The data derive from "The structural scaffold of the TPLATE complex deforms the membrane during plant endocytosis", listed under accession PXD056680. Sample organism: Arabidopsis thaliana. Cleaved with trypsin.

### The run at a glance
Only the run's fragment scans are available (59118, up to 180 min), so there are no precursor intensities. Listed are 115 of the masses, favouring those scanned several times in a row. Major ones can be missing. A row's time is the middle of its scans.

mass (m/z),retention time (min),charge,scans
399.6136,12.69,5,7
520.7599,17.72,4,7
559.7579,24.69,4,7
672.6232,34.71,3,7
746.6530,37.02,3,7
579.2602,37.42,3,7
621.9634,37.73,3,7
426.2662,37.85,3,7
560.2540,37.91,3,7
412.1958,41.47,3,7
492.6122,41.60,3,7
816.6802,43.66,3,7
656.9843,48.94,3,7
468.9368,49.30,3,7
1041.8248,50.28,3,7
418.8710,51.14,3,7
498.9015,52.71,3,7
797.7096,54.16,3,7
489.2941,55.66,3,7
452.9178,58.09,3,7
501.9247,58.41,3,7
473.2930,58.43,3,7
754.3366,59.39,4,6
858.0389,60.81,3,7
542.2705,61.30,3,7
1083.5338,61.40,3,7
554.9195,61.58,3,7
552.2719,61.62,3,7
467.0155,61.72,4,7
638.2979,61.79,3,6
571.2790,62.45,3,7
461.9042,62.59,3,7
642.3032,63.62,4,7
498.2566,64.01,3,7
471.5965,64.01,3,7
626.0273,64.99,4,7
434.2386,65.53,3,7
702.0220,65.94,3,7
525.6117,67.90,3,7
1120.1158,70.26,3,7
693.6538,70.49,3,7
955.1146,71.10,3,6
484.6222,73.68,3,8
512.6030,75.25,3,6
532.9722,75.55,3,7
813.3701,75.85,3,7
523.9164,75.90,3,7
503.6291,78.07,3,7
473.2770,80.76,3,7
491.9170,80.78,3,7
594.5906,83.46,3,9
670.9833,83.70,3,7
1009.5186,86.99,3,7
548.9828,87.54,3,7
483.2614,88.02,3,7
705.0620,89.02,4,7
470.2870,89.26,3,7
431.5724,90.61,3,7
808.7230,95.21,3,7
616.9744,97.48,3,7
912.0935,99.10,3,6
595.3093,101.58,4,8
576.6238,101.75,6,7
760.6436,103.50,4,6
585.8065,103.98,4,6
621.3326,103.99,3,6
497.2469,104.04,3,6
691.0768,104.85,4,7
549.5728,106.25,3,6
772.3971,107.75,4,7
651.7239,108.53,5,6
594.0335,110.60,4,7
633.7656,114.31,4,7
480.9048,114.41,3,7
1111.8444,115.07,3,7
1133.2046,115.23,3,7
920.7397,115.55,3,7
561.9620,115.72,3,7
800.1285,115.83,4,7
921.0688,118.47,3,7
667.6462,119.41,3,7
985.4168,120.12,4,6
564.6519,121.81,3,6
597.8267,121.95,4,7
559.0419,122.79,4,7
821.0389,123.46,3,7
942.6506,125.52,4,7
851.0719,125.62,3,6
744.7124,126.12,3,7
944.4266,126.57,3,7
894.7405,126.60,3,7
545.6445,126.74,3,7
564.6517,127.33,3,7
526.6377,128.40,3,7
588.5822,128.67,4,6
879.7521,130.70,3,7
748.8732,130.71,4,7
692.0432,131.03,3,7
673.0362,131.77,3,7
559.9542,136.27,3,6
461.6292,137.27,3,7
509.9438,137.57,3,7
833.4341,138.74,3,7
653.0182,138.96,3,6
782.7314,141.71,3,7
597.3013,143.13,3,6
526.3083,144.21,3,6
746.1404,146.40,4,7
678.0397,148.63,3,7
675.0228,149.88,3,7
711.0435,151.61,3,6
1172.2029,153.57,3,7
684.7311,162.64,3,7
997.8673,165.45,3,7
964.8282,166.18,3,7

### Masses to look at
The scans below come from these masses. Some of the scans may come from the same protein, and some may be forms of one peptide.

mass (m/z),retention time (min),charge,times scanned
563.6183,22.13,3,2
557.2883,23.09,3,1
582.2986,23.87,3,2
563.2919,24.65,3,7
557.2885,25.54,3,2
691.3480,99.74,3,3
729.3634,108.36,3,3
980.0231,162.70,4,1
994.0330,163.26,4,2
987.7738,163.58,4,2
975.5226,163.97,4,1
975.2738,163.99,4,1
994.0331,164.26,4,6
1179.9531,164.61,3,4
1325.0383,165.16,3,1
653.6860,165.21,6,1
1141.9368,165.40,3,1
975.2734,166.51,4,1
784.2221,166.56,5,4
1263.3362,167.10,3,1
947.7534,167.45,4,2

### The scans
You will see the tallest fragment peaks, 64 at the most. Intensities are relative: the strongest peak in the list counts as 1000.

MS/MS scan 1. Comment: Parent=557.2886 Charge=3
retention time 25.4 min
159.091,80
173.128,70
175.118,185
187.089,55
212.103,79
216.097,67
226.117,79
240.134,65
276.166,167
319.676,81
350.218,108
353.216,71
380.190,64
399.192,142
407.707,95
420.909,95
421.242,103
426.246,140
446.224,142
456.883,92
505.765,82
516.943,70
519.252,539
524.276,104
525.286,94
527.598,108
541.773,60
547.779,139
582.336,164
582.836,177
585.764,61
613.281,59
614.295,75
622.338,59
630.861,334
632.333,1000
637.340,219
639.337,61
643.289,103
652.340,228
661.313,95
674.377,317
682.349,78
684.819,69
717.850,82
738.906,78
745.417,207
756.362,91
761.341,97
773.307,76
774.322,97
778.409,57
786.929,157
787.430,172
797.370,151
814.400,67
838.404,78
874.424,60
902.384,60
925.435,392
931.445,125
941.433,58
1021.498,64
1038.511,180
Putative IDs:
  LKD(-h2o)GASQDQILNETR, 40%
  LKDGASQD(-h2o)QILNETR, 25%
  LKDGAS(-h2o)QDQILNETR, 20%
Localization is not certain.
Identified fragments (first sequence): 175.118 y1, 216.097 int. GAS, 276.166 y2, 399.192 b8^2, 519.252 y4, 632.333 y5, 682.349 b7, 745.417 y6, 797.370 b8, 925.435 b9, 1021.498 b10-17, 1038.511 b10

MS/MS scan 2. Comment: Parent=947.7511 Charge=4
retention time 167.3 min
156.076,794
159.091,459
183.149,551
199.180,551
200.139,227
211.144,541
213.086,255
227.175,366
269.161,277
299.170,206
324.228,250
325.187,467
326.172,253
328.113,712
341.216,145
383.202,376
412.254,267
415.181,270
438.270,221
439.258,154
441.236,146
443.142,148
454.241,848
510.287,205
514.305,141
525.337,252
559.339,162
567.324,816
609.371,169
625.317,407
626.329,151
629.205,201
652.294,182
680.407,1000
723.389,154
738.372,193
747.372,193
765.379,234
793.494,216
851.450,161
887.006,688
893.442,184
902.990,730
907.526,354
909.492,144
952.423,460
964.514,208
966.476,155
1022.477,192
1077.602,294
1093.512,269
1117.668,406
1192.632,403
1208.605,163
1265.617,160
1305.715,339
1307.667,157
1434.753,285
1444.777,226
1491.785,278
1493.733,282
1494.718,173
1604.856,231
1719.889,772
Putative IDs:
  LIWTIAEHIDLEGLDPLLADDPDDPLNIIIANIH, 99%
Identified fragments: 156.076 y1, 159.091 immonium W, 183.149 int. PL-28, 199.180 a2, 211.144 int. PL, 213.086 int. DP, 227.175 b2, 269.161 y2, 299.170 int. IAN, 324.228 int. PLL, 325.187 int. PLN, 326.172 int. LDP, 328.113 int. DDP, 341.216 int. LNI, 383.202 y3, 412.254 int. IIAN, 415.181 int. DLEG, 438.270 int. PLNI, 443.142 int. DDPD, 454.241 y4, 510.287 int. PLLAD, 514.305 b4, 559.339 y10^2, 567.324 y5, 609.371 b5-18, 625.317 int. PLLADD, 652.294 int. PDDPLN, 680.407 y6, 793.494 y7, 851.450 b15-18^2, 907.526 y8, 964.514 b8, 1077.602 b9, 1117.668 y10, 1192.632 b10, 1305.715 b11, 1434.753 b12, 1444.777 y13, 1491.785 b13, 1604.856 b14, 1719.889 b15

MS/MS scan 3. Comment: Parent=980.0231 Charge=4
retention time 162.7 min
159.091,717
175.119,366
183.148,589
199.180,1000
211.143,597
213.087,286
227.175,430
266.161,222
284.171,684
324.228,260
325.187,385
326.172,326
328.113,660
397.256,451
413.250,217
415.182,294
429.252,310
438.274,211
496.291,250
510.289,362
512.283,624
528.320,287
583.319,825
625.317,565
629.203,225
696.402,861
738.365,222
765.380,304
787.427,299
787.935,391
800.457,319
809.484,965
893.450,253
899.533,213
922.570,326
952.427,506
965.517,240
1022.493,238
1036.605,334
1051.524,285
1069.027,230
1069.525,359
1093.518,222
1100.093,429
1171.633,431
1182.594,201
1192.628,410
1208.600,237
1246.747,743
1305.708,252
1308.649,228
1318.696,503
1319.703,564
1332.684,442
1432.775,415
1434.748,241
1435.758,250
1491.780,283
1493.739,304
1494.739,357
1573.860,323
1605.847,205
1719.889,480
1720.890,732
Relative to scan 2, the neutral mass is about 129.09 Da heavier. Recurring here: that scan's b2, b10, b11, b12, b13 and b15. Moved by the same mass: that scan's y3 to 512.283 (y4 here), y4 to 583.319 (y5 here), y5 to 696.402 (y6 here), y6 to 809.484 (y7 here), y7 to 922.570 (y8 here).
Putative IDs:
  LIWTIAEHIDLEGLDPLLADDPDDPLNIIIAN(deam)IHK, 98%
Identified fragments: 159.091 immonium W, 183.148 int. PL-28, 199.180 a2, 211.143 int. PL, 213.087 int. DP, 227.175 b2, 266.161 y2-18, 284.171 y2, 324.228 int. PLL, 325.187 int. PLN, 326.172 int. LDP, 328.113 int. DDP, 397.256 y3, 413.250 b3, 415.182 int. DLEG, 496.291 b4-18, 510.289 y9-17^2, 512.283 y4, 583.319 y5, 625.317 int. PLLADD, 696.402 y6, 787.427 y14^2, 787.935 y14^2 M+1, 809.484 y7, 893.450 y16-18^2, 922.570 y8, 965.517 b17^2, 1036.605 y9, 1192.628 b10, 1246.747 y11, 1305.708 b11, 1434.748 b12, 1435.758 b12 M+1, 1491.780 b13, 1573.860 y14, 1719.889 b15, 1720.890 b15 M+1

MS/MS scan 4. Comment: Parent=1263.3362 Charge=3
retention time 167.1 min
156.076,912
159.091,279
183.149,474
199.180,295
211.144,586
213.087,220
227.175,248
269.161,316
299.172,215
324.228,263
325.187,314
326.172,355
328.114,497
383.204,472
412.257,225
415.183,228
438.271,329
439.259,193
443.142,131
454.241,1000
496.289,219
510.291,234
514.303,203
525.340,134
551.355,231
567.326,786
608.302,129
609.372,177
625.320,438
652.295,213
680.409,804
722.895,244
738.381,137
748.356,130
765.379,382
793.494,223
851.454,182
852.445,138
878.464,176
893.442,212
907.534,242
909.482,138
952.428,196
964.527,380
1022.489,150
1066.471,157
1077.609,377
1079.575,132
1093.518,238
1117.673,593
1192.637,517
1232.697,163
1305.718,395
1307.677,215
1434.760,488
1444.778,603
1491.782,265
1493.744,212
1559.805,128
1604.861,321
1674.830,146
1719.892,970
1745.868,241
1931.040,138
Same neutral mass as scan 2, in a different charge state and at about the same time. The peaks in common include that scan's y3, y4, y5, y6, y7, y8, y10 and y13.
Putative IDs:
  LIWTIAEHIDLEGLDPLLADDPDDPLNIIIANIH, 99%
Identified fragments: 156.076 y1, 159.091 immonium W, 183.149 int. PL-28, 199.180 a2, 211.144 int. PL, 213.087 int. DP, 227.175 b2, 269.161 y2, 299.172 int. IAN, 324.228 int. PLL, 325.187 int. PLN, 326.172 int. LDP, 328.114 int. DDP, 383.204 y3, 412.257 int. IIAN, 415.183 int. DLEG, 438.271 int. PLNI, 443.142 int. DDPD, 454.241 y4, 496.289 b4-18, 510.291 int. PLLAD, 514.303 b4, 551.355 int. PLNII, 567.326 y5, 609.372 b5-18, 625.320 int. PLLADD, 652.295 int. PDDPLN, 680.409 y6, 722.895 y13^2, 793.494 y7, 851.454 b15-18^2, 907.534 y8, 964.527 b8, 1077.609 b9, 1117.673 y10, 1192.637 b10, 1232.697 y11, 1305.718 b11, 1434.760 b12, 1444.778 y13, 1491.782 b13, 1559.805 y14, 1604.861 b14, 1674.830 y15, 1719.892 b15, 1745.868 y16

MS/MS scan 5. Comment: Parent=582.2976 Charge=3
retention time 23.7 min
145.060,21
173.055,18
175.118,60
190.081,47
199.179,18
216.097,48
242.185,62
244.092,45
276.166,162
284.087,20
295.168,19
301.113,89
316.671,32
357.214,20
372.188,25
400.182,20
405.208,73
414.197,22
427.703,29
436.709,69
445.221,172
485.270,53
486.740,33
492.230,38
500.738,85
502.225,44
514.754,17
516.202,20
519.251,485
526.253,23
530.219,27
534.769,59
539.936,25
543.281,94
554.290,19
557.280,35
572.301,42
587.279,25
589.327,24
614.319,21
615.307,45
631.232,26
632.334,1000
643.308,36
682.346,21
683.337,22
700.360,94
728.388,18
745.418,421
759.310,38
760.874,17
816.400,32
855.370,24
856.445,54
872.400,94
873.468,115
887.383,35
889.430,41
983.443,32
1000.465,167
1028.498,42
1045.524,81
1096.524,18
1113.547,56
Putative IDs:
  LKDGASQD(cam)QILNETR, 90%
Identified fragments: 145.060 int. DG-28, 173.055 int. DG, 175.118 y1, 216.097 int. SQ, 242.185 b2, 244.092 int. NE, 276.166 y2, 301.113 int. QD(cam), 316.671 y5^2, 357.214 b3, 372.188 int. KDGA, 405.208 y3, 414.197 int. D(cam)QI, 427.703 b8-18^2, 436.709 b8^2, 485.270 b5, 500.738 b9^2, 502.225 y4-17, 514.754 y8-17^2, 516.202 int. SQD(cam)Q, 519.251 y4, 554.290 b6-18, 557.280 b10^2, 572.301 b6, 614.319 y5-18, 615.307 y5-17, 632.334 y5, 682.346 b7-18, 683.337 b7-17, 700.360 b7, 728.388 y6-17, 745.418 y6, 816.400 y14^2, 856.445 y7-17, 872.400 b8, 873.468 y7, 983.443 b9-17, 1000.465 b9, 1028.498 y8-17, 1045.524 y8, 1096.524 b10-17, 1113.547 b10

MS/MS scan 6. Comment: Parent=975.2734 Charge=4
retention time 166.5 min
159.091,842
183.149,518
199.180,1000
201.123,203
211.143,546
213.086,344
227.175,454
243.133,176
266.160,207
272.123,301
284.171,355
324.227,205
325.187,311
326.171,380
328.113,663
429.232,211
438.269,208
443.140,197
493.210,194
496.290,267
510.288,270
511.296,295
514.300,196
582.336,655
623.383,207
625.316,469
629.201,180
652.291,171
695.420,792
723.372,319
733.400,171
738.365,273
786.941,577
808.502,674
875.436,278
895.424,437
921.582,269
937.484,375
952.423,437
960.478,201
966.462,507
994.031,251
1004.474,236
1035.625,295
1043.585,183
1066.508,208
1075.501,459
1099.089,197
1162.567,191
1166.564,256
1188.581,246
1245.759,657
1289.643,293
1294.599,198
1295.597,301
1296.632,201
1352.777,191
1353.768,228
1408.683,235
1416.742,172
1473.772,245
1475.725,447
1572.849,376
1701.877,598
Putative IDs:
  LIWTIAEHID(-h2o)LEGLDPLLADDPDDPLNIIIANIHK, 20%
  LIWTIAEHIDLE(-h2o)GLDPLLADDPDDPLNIIIANIHK, 5%
  LIWTIAE(-h2o)HIDLEGLDPLLADDPDDPLNIIIANIHK, 5%
Localization is not certain.
Identified fragments (first sequence): 159.091 immonium W, 183.149 int. PL-28, 199.180 a2, 211.143 int. PL, 213.086 int. DP, 227.175 b2, 243.133 int. LE, 266.160 y2-18, 284.171 y2, 324.227 int. PLL, 325.187 int. PLN, 326.171 int. LDP, 328.113 int. DDP, 438.269 int. PLNI, 443.140 int. DDPD, 496.290 b4-18, 510.288 int. PLLAD, 511.296 y4, 514.300 b4, 582.336 y5, 623.383 y11^2, 625.316 y17^3, 652.291 int. PDDPLN, 695.420 y6, 786.941 y14^2, 808.502 y7, 921.582 y8, 937.484 y17^2, 994.031 y18^2, 1035.625 y9, 1099.089 y20^2, 1245.759 y11, 1416.742 b12, 1473.772 b13, 1572.849 y14, 1701.877 b15

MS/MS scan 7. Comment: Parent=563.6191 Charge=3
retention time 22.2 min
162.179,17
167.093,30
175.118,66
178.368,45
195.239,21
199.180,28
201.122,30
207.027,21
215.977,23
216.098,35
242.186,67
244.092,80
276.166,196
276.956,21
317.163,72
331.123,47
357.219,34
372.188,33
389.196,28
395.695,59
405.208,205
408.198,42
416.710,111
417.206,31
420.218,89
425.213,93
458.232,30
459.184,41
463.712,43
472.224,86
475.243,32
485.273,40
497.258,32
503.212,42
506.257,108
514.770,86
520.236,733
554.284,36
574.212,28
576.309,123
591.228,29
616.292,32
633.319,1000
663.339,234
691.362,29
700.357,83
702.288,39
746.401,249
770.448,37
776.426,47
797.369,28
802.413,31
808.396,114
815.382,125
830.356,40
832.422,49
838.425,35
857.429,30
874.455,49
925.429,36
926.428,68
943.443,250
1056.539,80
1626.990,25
Against scan 5, the neutral mass is about 56.04 Da lighter. The peaks in common include that scan's b2, b3, b5, b7, y1, y2 and y3.
Putative IDs:
  LKDGASQDQILN(deam)ETR, 99%
Identified fragments: 175.118 y1, 216.098 int. SQ, 242.186 b2, 244.092 int. QD, 276.166 y2, 317.163 y5^2, 331.123 int. SQD, 357.219 b3, 372.188 int. KDGA, 405.208 y3, 408.198 b8^2, 459.184 int. SQDQ, 463.712 b9-17^2, 472.224 b9^2, 485.273 b5, 503.212 y4-17, 520.236 y4, 554.284 b6-18, 576.309 b11-18^2, 616.292 y5-17, 633.319 y5, 700.357 b7, 746.401 y6, 797.369 b8-18, 815.382 b8, 857.429 y7-17, 874.455 y7, 925.429 b9-18, 926.428 b9-17, 943.443 b9, 1056.539 b10

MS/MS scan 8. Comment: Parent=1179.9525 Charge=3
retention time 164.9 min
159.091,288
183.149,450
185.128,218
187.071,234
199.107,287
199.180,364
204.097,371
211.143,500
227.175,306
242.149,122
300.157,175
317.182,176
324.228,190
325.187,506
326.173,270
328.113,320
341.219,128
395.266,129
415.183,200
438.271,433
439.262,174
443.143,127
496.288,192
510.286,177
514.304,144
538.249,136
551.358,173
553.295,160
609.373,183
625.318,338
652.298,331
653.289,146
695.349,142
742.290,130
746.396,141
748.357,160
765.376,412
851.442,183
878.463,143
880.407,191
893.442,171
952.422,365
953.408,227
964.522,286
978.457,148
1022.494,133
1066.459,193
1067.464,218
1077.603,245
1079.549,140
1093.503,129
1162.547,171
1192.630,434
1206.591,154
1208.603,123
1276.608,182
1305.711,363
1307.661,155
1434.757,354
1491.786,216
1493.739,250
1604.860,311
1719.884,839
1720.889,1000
Relative to scan 2, this peptide measures about 250.14 Da lighter. The peaks in common include that scan's b8, b9, b10, b11, b12, b13, b14 and b15. Moved by the same mass: scan 2's y4 to 204.097 (y2 here), y5 to 317.182 (y3 here).
Putative IDs:
  LIWTIAEHIDLEGLDPLLADDPDDPLNIIIAN, 90%
Identified fragments: 159.091 immonium W, 187.071 y2-17, 199.180 a2, 204.097 y2, 227.175 b2, 300.157 y3-17, 317.182 y3, 324.228 int. PLL, 325.187 int. PLN, 326.173 int. LDP, 328.113 int. DDP, 341.219 int. LNI, 395.266 int. PLLA, 415.183 int. DLEG, 438.271 int. PLNI, 496.288 b4-18, 514.304 b4, 538.249 int. PDDPL, 551.358 int. PLNII, 609.373 b5-18, 625.318 int. PLLADD, 746.396 b13^2, 851.442 b15-18^2, 964.522 b8, 1077.603 b9, 1192.630 b10, 1305.711 b11, 1434.757 b12, 1491.786 b13, 1604.860 b14, 1719.884 b15, 1720.889 b15 M+1

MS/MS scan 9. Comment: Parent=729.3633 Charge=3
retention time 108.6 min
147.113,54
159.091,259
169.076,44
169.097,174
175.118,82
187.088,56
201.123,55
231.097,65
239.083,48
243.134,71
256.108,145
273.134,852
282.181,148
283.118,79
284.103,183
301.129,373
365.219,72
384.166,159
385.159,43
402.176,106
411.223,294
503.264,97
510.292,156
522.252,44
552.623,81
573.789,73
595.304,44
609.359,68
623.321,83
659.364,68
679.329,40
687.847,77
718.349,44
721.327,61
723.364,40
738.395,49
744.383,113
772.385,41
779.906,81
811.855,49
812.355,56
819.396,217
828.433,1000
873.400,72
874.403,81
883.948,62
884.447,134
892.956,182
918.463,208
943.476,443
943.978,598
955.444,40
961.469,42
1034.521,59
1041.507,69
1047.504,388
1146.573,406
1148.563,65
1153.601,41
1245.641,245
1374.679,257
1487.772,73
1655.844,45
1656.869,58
Putative IDs:
  NWTEPALEVVEVC(cam)RPC(cam)VK, 99%
Identified fragments: 147.113 y1, 159.091 immonium W, 169.097 int. PA, 231.097 int. TE, 243.134 int. LE, 273.134 a2, 282.181 int. PAL, 283.118 b2-18, 284.103 b2-17, 301.129 b2, 384.166 b3-18, 402.176 b3, 411.223 int. EPAL, 503.264 y4, 510.292 int. PALEV, 573.789 y9^2, 609.359 int. PALEVV, 623.321 y10^2, 659.364 y5, 679.329 y11-17^2, 687.847 y11^2, 723.364 precursor-18^3, 744.383 y12^2, 779.906 y13^2, 819.396 y6, 828.433 y14^2, 883.948 y15-18^2, 884.447 y15-17^2, 892.956 y15^2, 918.463 y7, 943.476 y16^2, 943.978 y16^2 M+1, 1047.504 y8, 1146.573 y9, 1245.641 y10, 1374.679 y11, 1487.772 y12, 1655.844 y14

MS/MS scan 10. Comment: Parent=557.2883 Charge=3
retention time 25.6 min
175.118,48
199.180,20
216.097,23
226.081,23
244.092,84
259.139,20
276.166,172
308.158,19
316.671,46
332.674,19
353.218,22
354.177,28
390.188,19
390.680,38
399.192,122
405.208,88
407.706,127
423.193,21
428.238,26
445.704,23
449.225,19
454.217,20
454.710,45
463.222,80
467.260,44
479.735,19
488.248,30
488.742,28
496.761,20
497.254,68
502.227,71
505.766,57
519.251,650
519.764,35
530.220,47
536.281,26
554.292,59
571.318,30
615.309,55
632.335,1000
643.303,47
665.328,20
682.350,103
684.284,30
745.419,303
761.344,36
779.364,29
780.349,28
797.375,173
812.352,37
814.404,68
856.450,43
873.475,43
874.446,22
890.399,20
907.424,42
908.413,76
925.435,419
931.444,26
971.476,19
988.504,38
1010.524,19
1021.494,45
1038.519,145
Relative to scan 5, this peptide measures about 75.03 Da lighter. Recurring here: scan 5's y1, y2, y3, y4, y5, y5^2, y6 and y7. Moved by the same mass, divided by the ion's charge: scan 5's b8 to 797.375, b8^2 to 399.192, b9 to 925.435, b9^2 to 463.222, b10 to 1038.519.
Putative IDs:
  LKD(-h2o)GASQDQILNETR, 75%
  LKDGAS(-h2o)QDQILNETR, 5%
Localization is not certain.
Identified fragments (first sequence): 175.118 y1, 216.097 int. SQ, 226.081 int. D(-h2o)GA, 244.092 int. QD, 259.139 y2-17, 276.166 y2, 308.158 y5-17^2, 316.671 y5^2, 332.674 b7-18^2, 354.177 int. KD(-h2o)GA, 390.188 b8-18^2, 390.680 b8-17^2, 399.192 b8^2, 405.208 y3, 428.238 y7-18^2, 454.217 b9-18^2, 454.710 b9-17^2, 463.222 b9^2, 467.260 b5, 502.227 y4-17, 519.251 y4, 519.764 b10^2, 536.281 b6-18, 554.292 b6, 615.309 y5-17, 632.335 y5, 665.328 b7-17, 682.350 b7, 745.419 y6, 779.364 b8-18, 780.349 b8-17, 797.375 b8, 856.450 y7-17, 873.475 y7, 907.424 b9-18, 908.413 b9-17, 925.435 b9, 971.476 y8-17, 988.504 y8, 1010.524 a10, 1021.494 b10-17, 1038.519 b10

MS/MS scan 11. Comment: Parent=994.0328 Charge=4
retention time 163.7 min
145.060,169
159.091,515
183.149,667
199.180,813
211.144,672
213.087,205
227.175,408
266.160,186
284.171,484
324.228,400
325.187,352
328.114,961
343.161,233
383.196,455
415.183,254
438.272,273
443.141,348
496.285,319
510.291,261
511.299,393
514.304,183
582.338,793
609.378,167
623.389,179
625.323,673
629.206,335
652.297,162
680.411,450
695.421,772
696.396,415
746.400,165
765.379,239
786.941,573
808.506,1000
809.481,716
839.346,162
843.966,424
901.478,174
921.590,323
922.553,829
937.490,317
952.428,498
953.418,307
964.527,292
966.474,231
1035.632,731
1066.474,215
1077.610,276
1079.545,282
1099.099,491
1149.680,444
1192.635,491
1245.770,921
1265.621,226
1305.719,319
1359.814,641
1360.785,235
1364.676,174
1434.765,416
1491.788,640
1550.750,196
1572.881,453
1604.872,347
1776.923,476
Against scan 3, the neutral mass is about 56.04 Da heavier. Recurring here: scan 3's b2, b10, b11, b12, b13 and y2.
Putative IDs:
  LIWTIAEHIDLEGLD(cam)PLLADDPDDPLNIIIANIHK, 85%
Identified fragments: 159.091 immonium W, 183.149 int. PL-28, 199.180 a2, 211.144 int. PL, 213.087 int. DP, 227.175 b2, 266.160 y2-18, 284.171 y2, 324.228 int. PLL, 325.187 int. PLN, 328.114 int. DDP, 343.161 int. GLD(cam), 383.196 int. LD(cam)P, 415.183 int. DLEG, 438.272 int. PLNI, 443.141 int. DDPD, 510.291 int. PLLAD, 511.299 y4, 514.304 b4, 582.338 y5, 609.378 b5-18, 623.389 y11^2, 625.323 y17^3, 652.297 int. PDDPLN, 680.411 b6-18, 695.421 y6, 746.400 b13^2, 786.941 y14^2, 808.506 y7, 921.590 y8, 937.490 b16^2, 964.527 b8, 1035.632 y9, 1077.610 b9, 1099.099 y20^2, 1192.635 b10, 1245.770 y11, 1305.719 b11, 1360.785 y12, 1364.676 b24^2, 1434.765 b12, 1491.788 b13, 1572.881 y14, 1604.872 b14, 1776.923 b15

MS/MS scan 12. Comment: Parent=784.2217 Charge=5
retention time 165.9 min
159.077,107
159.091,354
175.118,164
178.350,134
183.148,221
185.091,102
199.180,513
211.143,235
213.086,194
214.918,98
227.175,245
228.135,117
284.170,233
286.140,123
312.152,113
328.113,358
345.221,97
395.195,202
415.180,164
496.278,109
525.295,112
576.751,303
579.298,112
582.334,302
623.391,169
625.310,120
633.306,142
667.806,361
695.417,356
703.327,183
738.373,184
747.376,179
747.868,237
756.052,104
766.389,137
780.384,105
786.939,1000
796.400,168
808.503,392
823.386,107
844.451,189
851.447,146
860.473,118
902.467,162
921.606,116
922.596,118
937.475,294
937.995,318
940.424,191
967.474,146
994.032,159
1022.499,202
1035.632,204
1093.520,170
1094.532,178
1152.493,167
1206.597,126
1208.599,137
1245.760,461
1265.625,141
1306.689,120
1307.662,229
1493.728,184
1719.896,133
Putative IDs:
  LIWTIAEHIDLEGLDPLLADDPDDPLNIIIANIHK picked at isotope +1, 90%
Identified fragments: 159.091 immonium W, 199.180 a2, 227.175 b2, 284.170 y2, 286.140 int. GLD, 328.113 int. DDP, 415.180 int. DLEG, 582.334 y5, 623.391 y11^2, 695.417 y6, 786.939 y14^2, 808.503 y7, 844.451 y15^2, 851.447 b15-18^2, 937.475 y17^2, 994.032 y18^2, 1035.632 y9, 1245.760 y11, 1719.896 b15

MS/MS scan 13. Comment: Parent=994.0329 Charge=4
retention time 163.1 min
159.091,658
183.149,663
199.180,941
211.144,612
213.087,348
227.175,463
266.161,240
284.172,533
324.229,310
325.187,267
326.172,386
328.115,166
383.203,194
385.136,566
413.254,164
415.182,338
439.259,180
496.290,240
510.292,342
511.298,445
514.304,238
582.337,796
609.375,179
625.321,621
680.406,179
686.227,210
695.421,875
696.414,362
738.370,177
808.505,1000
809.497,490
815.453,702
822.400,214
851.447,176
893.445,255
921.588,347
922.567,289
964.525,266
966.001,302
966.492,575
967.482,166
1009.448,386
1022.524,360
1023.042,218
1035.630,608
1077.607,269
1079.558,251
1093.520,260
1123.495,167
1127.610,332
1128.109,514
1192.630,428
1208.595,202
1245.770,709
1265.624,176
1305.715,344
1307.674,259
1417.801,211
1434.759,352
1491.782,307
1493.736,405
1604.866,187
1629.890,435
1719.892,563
The same precursor as scan 11. A modification may sit on another residue here, which would move the fragments between the two sites. The peaks in common include that scan's y2, y4, y5, y6, y7, y8, y9 and y11.
Putative IDs:
  LIWTIAEHIDLEGLDPLLADDPDD(cam)PLNIIIANIHK, 65%
  LIWTIAEHIDLEGLDPLLADDPD(cam)DPLNIIIANIHK, 25%
Localization is not certain.
Identified fragments (first sequence): 159.091 immonium W, 183.149 int. PL-28, 199.180 a2, 211.144 int. PL, 213.087 int. DP, 227.175 b2, 266.161 y2-18, 284.172 y2, 324.229 int. PLL, 325.187 int. PLN, 326.172 int. LDP, 328.115 int. DDP, 385.136 int. PDD(cam), 413.254 b3, 415.182 int. DLEG, 496.290 b4-18, 510.292 int. PLLAD, 511.298 y4, 514.304 b4, 582.337 y5, 609.375 b5-18, 625.321 int. PLLADD, 680.406 b6-18, 695.421 y6, 808.505 y7, 815.453 y14^2, 851.447 b15-18^2, 921.588 y8, 964.525 b8, 966.001 y17^2, 1022.524 y18^2, 1035.630 y9, 1077.607 b9, 1127.610 y20^2, 1128.109 y20^2 M+1, 1192.630 b10, 1245.770 y11, 1305.715 b11, 1417.801 y12, 1434.759 b12, 1491.782 b13, 1604.866 b14, 1629.890 y14, 1719.892 b15

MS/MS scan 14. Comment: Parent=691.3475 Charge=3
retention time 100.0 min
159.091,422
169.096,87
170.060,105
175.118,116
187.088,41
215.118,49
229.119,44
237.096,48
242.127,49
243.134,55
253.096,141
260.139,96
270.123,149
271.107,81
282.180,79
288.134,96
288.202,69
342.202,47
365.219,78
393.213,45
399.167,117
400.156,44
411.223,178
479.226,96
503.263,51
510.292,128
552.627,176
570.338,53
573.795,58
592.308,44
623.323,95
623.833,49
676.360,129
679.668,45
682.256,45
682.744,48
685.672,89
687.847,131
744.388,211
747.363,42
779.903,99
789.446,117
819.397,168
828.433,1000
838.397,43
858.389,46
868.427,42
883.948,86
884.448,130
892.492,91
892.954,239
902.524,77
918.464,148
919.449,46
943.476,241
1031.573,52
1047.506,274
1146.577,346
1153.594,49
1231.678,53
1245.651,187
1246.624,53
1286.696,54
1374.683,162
Against scan 9, the neutral mass is about 114.05 Da lighter. Recurring here: that scan's y10^2, y11, y11^2, y12^2, y13^2, y14^2, y15^2 and y16^2. Shifted by that mass: scan 9's b3 to 288.134 (b2 here).
Putative IDs:
  WTEPALEVVEVC(cam)RPC(cam)VK, 99%
Identified fragments: 159.091 immonium W, 169.096 int. PA, 229.119 int. EV, 243.134 int. LE, 260.139 a2, 270.123 b2-18, 282.180 int. PAL, 288.134 b2, 342.202 int. LEV, 399.167 b3-18, 411.223 int. EPAL, 503.263 y4, 510.292 int. PALEV, 552.627 y14^3, 573.795 y9^2, 623.323 y10^2, 685.672 precursor-17^3, 687.847 y11^2, 744.388 y12^2, 779.903 y13^2, 819.397 y6, 828.433 y14^2, 883.948 y15-18^2, 884.448 y15-17^2, 892.954 y15^2, 918.464 y7, 943.476 y16^2, 1047.506 y8, 1146.577 y9, 1245.651 y10, 1374.683 y11

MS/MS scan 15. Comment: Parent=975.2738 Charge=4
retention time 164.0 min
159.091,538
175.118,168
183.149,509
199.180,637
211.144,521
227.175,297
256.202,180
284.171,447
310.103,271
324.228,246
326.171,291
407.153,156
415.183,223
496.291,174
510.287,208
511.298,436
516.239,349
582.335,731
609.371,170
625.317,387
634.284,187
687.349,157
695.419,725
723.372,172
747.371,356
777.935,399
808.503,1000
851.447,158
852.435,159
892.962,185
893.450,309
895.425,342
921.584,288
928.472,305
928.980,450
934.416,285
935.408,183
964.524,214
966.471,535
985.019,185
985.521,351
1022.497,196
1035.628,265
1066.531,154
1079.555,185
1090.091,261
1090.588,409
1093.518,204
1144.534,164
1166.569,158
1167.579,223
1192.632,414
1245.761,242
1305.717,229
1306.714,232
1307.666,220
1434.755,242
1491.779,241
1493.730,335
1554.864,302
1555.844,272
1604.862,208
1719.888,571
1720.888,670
Putative IDs:
  LIWTIAEHIDLEGLDPLLADDPD(-h2o)DPLNIIIANIHK, 45%
  LIWTIAEHIDLEGLDPLLADDPDD(-h2o)PLNIIIANIHK, 45%
Localization is not certain.
Identified fragments (first sequence): 159.091 immonium W, 183.149 int. PL-28, 199.180 a2, 211.144 int. PL, 227.175 b2, 284.171 y2, 310.103 int. DPD(-h2o), 324.228 int. PLL, 326.171 int. LDP, 407.153 int. PD(-h2o)DP, 415.183 int. DLEG, 496.291 b4-18, 511.298 y4, 582.335 y5, 609.371 b5-18, 625.317 int. PLLADD, 634.284 int. PD(-h2o)DPLN, 695.419 y6, 777.935 y14^2, 808.503 y7, 851.447 b15-18^2, 892.962 y16^2, 921.584 y8, 928.472 y17^2, 928.980 y17^2 M+1, 964.524 b8, 985.019 y18^2, 985.521 y18^2 M+1, 1035.628 y9, 1090.091 y20^2, 1090.588 y20^2 M+1, 1192.632 b10, 1245.761 y11, 1305.717 b11, 1306.714 b11 M+1, 1434.755 b12, 1491.779 b13, 1554.864 y14, 1604.862 b14, 1719.888 b15, 1720.888 b15 M+1

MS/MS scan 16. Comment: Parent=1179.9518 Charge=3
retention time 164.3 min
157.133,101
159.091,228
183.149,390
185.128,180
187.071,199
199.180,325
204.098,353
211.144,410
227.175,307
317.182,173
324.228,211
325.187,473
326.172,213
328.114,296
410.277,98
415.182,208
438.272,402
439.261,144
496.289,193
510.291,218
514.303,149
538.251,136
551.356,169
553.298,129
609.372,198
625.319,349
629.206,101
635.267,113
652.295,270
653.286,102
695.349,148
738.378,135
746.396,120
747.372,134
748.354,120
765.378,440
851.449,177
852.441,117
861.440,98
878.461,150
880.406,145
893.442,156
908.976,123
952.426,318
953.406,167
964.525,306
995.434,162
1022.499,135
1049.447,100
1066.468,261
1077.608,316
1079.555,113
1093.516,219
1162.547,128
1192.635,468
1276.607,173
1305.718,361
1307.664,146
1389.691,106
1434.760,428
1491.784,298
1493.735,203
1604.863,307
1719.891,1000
Same precursor as scan 8. The peaks in common include scan 8's b11, b12, b13, b13^2, b14, b15, y2 and y3.
Putative IDs:
  LIWTIAEHIDLEGLDPLLADDPDDPLNIIIAN, 90%
Identified fragments: 157.133 int. IA-28, 159.091 immonium W, 183.149 int. PL-28, 185.128 int. IA, 187.071 y2-17, 199.180 a2, 204.098 y2, 211.144 int. PL, 227.175 b2, 317.182 y3, 324.228 int. PLL, 325.187 int. PLN, 326.172 int. LDP, 328.114 int. DDP, 415.182 int. DLEG, 438.272 int. PLNI, 496.289 b4-18, 510.291 int. PLLAD, 514.303 b4, 538.251 int. PDDPL, 551.356 int. PLNII, 609.372 b5-18, 625.319 int. PLLADD, 652.295 int. PDDPLN, 746.396 b13^2, 851.449 b15-18^2, 908.976 b16^2, 964.525 b8, 1077.608 b9, 1192.635 b10, 1305.718 b11, 1434.760 b12, 1491.784 b13, 1604.863 b14, 1719.891 b15

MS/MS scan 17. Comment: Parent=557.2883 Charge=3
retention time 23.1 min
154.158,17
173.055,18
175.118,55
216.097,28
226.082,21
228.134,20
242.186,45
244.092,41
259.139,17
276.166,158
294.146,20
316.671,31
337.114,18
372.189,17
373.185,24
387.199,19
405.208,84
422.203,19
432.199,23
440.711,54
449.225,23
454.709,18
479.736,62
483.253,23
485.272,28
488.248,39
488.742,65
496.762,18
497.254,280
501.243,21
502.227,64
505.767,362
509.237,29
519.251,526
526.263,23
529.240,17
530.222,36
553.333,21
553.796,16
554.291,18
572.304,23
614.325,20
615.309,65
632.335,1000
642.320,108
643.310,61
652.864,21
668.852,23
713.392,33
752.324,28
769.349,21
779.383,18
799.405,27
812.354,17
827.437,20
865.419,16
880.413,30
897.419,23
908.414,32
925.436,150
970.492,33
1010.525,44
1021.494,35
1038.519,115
Compared with scan 5, the neutral mass is about 75.03 Da lighter. The peaks in common include that scan's b5, b6, y1, y2, y3, y4, y5 and y5^2. Shifted by that mass: scan 5's b9 to 925.436, b10 to 1038.519, y8 to 970.492.
Putative IDs:
  LKDGASQD(-h2o)QILNETR, 85%
Identified fragments: 173.055 int. DG, 175.118 y1, 216.097 int. SQ, 226.082 int. QD(-h2o), 228.134 int. LN, 242.186 b2, 244.092 int. NE, 259.139 y2-17, 276.166 y2, 316.671 y5^2, 372.189 int. KDGA, 387.199 y3-18, 405.208 y3, 454.709 b9-17^2, 485.272 b5, 501.243 y4-18, 502.227 y4-17, 519.251 y4, 554.291 b6-18, 572.304 b6, 614.325 y5-18, 615.309 y5-17, 632.335 y5, 908.414 b9-17, 925.436 b9, 970.492 y8, 1010.525 a10, 1021.494 b10-17, 1038.519 b10

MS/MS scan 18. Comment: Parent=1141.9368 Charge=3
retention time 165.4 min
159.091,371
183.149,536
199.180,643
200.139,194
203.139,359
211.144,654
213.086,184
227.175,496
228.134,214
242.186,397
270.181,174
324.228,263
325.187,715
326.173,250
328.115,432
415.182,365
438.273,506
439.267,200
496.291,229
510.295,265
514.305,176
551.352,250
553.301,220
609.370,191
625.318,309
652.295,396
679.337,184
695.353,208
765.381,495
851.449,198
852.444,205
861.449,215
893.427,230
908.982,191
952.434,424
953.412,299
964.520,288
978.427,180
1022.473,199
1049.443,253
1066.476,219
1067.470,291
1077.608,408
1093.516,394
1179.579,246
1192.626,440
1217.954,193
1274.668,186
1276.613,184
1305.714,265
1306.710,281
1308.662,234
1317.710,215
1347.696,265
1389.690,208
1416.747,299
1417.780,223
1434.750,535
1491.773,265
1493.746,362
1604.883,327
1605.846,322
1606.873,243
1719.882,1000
Compared with scan 16, the neutral mass is about 114.05 Da lighter. Shared peaks include scan 16's b9, b10, b11, b12, b13, b14, b15 and b16^2. Moved by the same mass: that scan's y3 to 203.139 (y2 here).
Putative IDs:
  LIWTIAEHIDLEGLDPLLADDPDDPLNIIIA, 90%
Identified fragments: 159.091 immonium W, 199.180 a2, 203.139 y2, 227.175 b2, 324.228 int. PLL, 325.187 int. PLN, 328.115 int. DDP, 415.182 int. DLEG, 438.273 int. PLNI, 496.291 b4-18, 514.305 b4, 551.352 int. PLNII, 609.370 b5-18, 625.318 int. PLLADD, 652.295 int. PDDPLN, 851.449 b15-18^2, 908.982 b16^2, 964.520 b8, 1077.608 b9, 1192.626 b10, 1305.714 b11, 1306.710 b11 M+1, 1416.747 b12-18, 1434.750 b12, 1491.773 b13, 1604.883 b14, 1719.882 b15

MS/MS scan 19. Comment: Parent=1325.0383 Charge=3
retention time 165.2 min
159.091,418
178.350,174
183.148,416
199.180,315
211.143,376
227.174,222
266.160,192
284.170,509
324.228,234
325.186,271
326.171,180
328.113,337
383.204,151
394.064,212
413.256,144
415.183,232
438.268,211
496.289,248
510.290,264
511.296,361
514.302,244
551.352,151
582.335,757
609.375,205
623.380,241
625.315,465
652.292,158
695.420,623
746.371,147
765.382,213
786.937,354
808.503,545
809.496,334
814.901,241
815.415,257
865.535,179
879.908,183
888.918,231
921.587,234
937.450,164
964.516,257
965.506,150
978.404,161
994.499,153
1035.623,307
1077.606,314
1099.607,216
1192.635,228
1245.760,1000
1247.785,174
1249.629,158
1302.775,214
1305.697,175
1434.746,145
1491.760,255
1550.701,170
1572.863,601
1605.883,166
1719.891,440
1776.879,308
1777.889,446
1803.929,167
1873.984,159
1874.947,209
Putative IDs: unassigned

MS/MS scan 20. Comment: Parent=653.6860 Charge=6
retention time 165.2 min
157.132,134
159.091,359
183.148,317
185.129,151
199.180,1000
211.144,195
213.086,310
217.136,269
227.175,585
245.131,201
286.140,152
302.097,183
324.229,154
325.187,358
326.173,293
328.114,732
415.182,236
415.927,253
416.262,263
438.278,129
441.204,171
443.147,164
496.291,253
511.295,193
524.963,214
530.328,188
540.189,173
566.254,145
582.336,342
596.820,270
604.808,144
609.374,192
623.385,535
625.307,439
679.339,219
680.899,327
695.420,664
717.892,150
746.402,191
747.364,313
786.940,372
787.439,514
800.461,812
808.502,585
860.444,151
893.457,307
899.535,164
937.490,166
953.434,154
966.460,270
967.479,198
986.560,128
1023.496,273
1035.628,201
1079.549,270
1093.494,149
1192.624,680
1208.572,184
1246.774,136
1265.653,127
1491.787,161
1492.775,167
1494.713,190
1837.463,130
Putative IDs:
  LIWTIAEHIDLEGLDPLLADDPDDPLNIIIANIHK picked at isotope +1, 90%
Identified fragments: 157.132 int. IA-28, 159.091 immonium W, 183.148 int. PL-28, 185.129 int. IA, 199.180 a2, 211.144 int. PL, 213.086 int. DP, 227.175 b2, 286.140 int. GLD, 302.097 int. ADD, 324.229 int. PLL, 325.187 int. PLN, 326.173 int. LDP, 328.114 int. DDP, 415.182 int. DLEG, 415.927 y11^3, 416.262 y11^3 M+1, 496.291 b4-18, 511.295 y4, 524.963 y14^3, 582.336 y5, 596.820 b10^2, 609.374 b5-18, 623.385 y11^2, 680.899 y12^2, 695.420 y6, 717.892 b12^2, 746.402 b13^2, 786.940 y14^2, 787.439 y14^2 M+1, 808.502 y7, 860.444 b15^2, 893.457 y16-17^2, 937.490 y17^2, 1035.628 y9, 1192.624 b10, 1491.787 b13

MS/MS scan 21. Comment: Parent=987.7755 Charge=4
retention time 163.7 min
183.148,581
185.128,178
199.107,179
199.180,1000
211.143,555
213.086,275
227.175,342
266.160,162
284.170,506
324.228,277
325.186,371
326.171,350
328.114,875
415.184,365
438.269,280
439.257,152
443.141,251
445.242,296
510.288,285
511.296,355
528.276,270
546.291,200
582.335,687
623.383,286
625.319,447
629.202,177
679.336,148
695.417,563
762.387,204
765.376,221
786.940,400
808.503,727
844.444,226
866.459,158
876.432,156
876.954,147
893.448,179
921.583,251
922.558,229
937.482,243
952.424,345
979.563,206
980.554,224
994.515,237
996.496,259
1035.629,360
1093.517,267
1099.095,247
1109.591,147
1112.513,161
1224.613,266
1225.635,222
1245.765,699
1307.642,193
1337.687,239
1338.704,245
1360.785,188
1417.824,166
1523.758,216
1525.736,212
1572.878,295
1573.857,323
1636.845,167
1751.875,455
Compared with scan 11, the neutral mass is about 25.03 Da lighter. Recurring here: that scan's y9, y11, y11^2, y12, y14, y14^2, y17^3 and y20^2. Moved by the same mass: that scan's b15 to 1751.875.
Putative IDs:
  LIW(diox)TIAEHIDLEGLDPLLADDPDDPLNIIIANIHK, 90%
Identified fragments: 183.148 int. PL-28, 185.128 int. IA, 199.180 a2, 211.143 int. PL, 213.086 int. DP, 227.175 b2, 266.160 y2-18, 284.170 y2, 324.228 int. PLL, 325.186 int. PLN, 326.171 int. LDP, 328.114 int. DDP, 438.269 int. PLNI, 443.141 int. DDPD, 445.242 b3, 510.288 int. PLLAD, 511.296 y4, 528.276 b4-18, 546.291 b4, 582.335 y5, 623.383 y11^2, 625.319 y17^3, 695.417 y6, 762.387 b13^2, 786.940 y14^2, 808.503 y7, 844.444 y15^2, 876.432 b15^2, 893.448 y16-17^2, 921.583 y8, 937.482 y17^2, 996.496 b8, 1035.629 y9, 1099.095 y20^2, 1109.591 b9, 1224.613 b10, 1245.765 y11, 1337.687 b11, 1360.785 y12, 1523.758 b13, 1572.878 y14, 1636.845 b14, 1751.875 b15

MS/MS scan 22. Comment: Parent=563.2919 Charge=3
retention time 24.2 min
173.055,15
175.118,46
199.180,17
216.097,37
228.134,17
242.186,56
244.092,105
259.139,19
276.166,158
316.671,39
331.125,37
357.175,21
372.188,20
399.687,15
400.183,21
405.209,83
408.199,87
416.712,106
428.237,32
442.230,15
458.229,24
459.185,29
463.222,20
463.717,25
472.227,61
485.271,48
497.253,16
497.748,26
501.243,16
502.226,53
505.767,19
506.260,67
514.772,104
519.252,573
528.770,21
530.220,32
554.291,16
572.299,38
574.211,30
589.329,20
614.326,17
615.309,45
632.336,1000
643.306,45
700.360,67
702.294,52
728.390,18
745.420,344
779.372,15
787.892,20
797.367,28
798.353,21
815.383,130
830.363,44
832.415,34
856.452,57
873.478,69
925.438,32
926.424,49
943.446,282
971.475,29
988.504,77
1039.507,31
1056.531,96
Compared with scan 5, the neutral mass is about 57.02 Da lighter. The peaks in common include that scan's y1, y2, y3, y4, y5, y5^2, y6 and y7. Moved by the same mass, divided by the ion's charge: scan 5's b8 to 815.383, b8^2 to 408.199, b9 to 943.446, b9^2 to 472.227, b10 to 1056.531.
Putative IDs:
  LKDGASQDQILNETR, 99%
Identified fragments: 173.055 int. DG, 175.118 y1, 216.097 int. SQ, 228.134 int. LN, 242.186 b2, 244.092 int. QD, 259.139 y2-17, 276.166 y2, 316.671 y5^2, 331.125 int. SQD, 357.175 int. DQI, 372.188 int. KDGA, 399.687 b8-17^2, 405.209 y3, 408.199 b8^2, 428.237 y7-18^2, 459.185 int. SQDQ, 463.222 b9-18^2, 463.717 b9-17^2, 472.227 b9^2, 485.271 b5, 501.243 y4-18, 502.226 y4-17, 519.252 y4, 528.770 b10^2, 554.291 b6-18, 572.299 b6, 614.326 y5-18, 615.309 y5-17, 632.336 y5, 700.360 b7, 728.390 y6-17, 745.420 y6, 779.372 y14-17^2, 787.892 y14^2, 815.383 b8, 856.452 y7-17, 873.478 y7, 925.438 b9-18, 926.424 b9-17, 943.446 b9, 971.475 y8-17, 988.504 y8, 1039.507 b10-17, 1056.531 b10

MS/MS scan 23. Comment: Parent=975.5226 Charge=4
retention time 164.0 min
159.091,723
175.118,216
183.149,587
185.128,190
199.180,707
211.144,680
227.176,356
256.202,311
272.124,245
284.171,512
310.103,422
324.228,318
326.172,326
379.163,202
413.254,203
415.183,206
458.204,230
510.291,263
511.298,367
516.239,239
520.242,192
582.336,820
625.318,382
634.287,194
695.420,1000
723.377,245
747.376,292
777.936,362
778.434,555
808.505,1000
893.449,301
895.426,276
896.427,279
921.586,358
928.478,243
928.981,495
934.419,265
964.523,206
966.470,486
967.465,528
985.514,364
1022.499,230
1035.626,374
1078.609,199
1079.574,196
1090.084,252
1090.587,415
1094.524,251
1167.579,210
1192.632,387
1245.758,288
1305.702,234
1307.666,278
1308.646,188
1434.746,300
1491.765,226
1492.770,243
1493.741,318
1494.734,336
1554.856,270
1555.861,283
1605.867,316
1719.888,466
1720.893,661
Putative IDs: unidentified

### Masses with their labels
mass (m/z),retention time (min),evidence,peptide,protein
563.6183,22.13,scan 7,LKDGASQDQILN(deam)ETR,TPLATE
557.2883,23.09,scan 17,LKDGASQD(-h2o)QILNETR,TPLATE
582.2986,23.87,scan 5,LKDGASQD(cam)QILNETR,TPLATE
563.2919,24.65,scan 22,LKDGASQDQILNETR,TPLATE
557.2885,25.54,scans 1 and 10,LKD(-h2o)GASQDQILNETR (site uncertain),TPLATE
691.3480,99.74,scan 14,WTEPALEVVEVC(cam)RPC(cam)VK,TPLATE
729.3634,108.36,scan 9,NWTEPALEVVEVC(cam)RPC(cam)VK,TPLATE
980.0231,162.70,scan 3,LIWTIAEHIDLEGLDPLLADDPDDPLNIIIAN(deam)IHK,TPLATE
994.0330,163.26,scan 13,LIWTIAEHIDLEGLDPLLADDPDD(cam)PLNIIIANIHK (site uncertain),TPLATE
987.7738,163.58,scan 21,LIW(diox)TIAEHIDLEGLDPLLADDPDDPLNIIIANIHK,TPLATE
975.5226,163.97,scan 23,unknown,-
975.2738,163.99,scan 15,LIWTIAEHIDLEGLDPLLADDPD(-h2o)DPLNIIIANIHK (site uncertain),TPLATE
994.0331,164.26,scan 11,LIWTIAEHIDLEGLD(cam)PLLADDPDDPLNIIIANIHK,TPLATE
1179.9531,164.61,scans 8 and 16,LIWTIAEHIDLEGLDPLLADDPDDPLNIIIAN,TPLATE
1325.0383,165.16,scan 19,unknown,-
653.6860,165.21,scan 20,LIWTIAEHIDLEGLDPLLADDPDDPLNIIIANIHK picked at isotope +1,TPLATE
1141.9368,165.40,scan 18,LIWTIAEHIDLEGLDPLLADDPDDPLNIIIA,TPLATE
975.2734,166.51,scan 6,LIWTIAEHID(-h2o)LEGLDPLLADDPDDPLNIIIANIHK (only a guess),"TPLATE, if the peptide is right"
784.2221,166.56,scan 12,LIWTIAEHIDLEGLDPLLADDPDDPLNIIIANIHK picked at isotope +1,TPLATE
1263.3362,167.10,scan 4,LIWTIAEHIDLEGLDPLLADDPDDPLNIIIANIH,TPLATE
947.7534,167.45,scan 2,LIWTIAEHIDLEGLDPLLADDPDDPLNIIIANIH,TPLATE

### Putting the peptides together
- Scans 1, 2, 3, 4, 5, 7, 8, 9, 10, 11, 12, 13, 14, 15, 16, 17, 18, 20, 21 and 22: 7 peptides of Protein TPLATE (TPLATE, F4J8D3). These scans cover residues 499-516, 549-563 and 587-621 of its 1176 residues. Scan 6 may belong here too.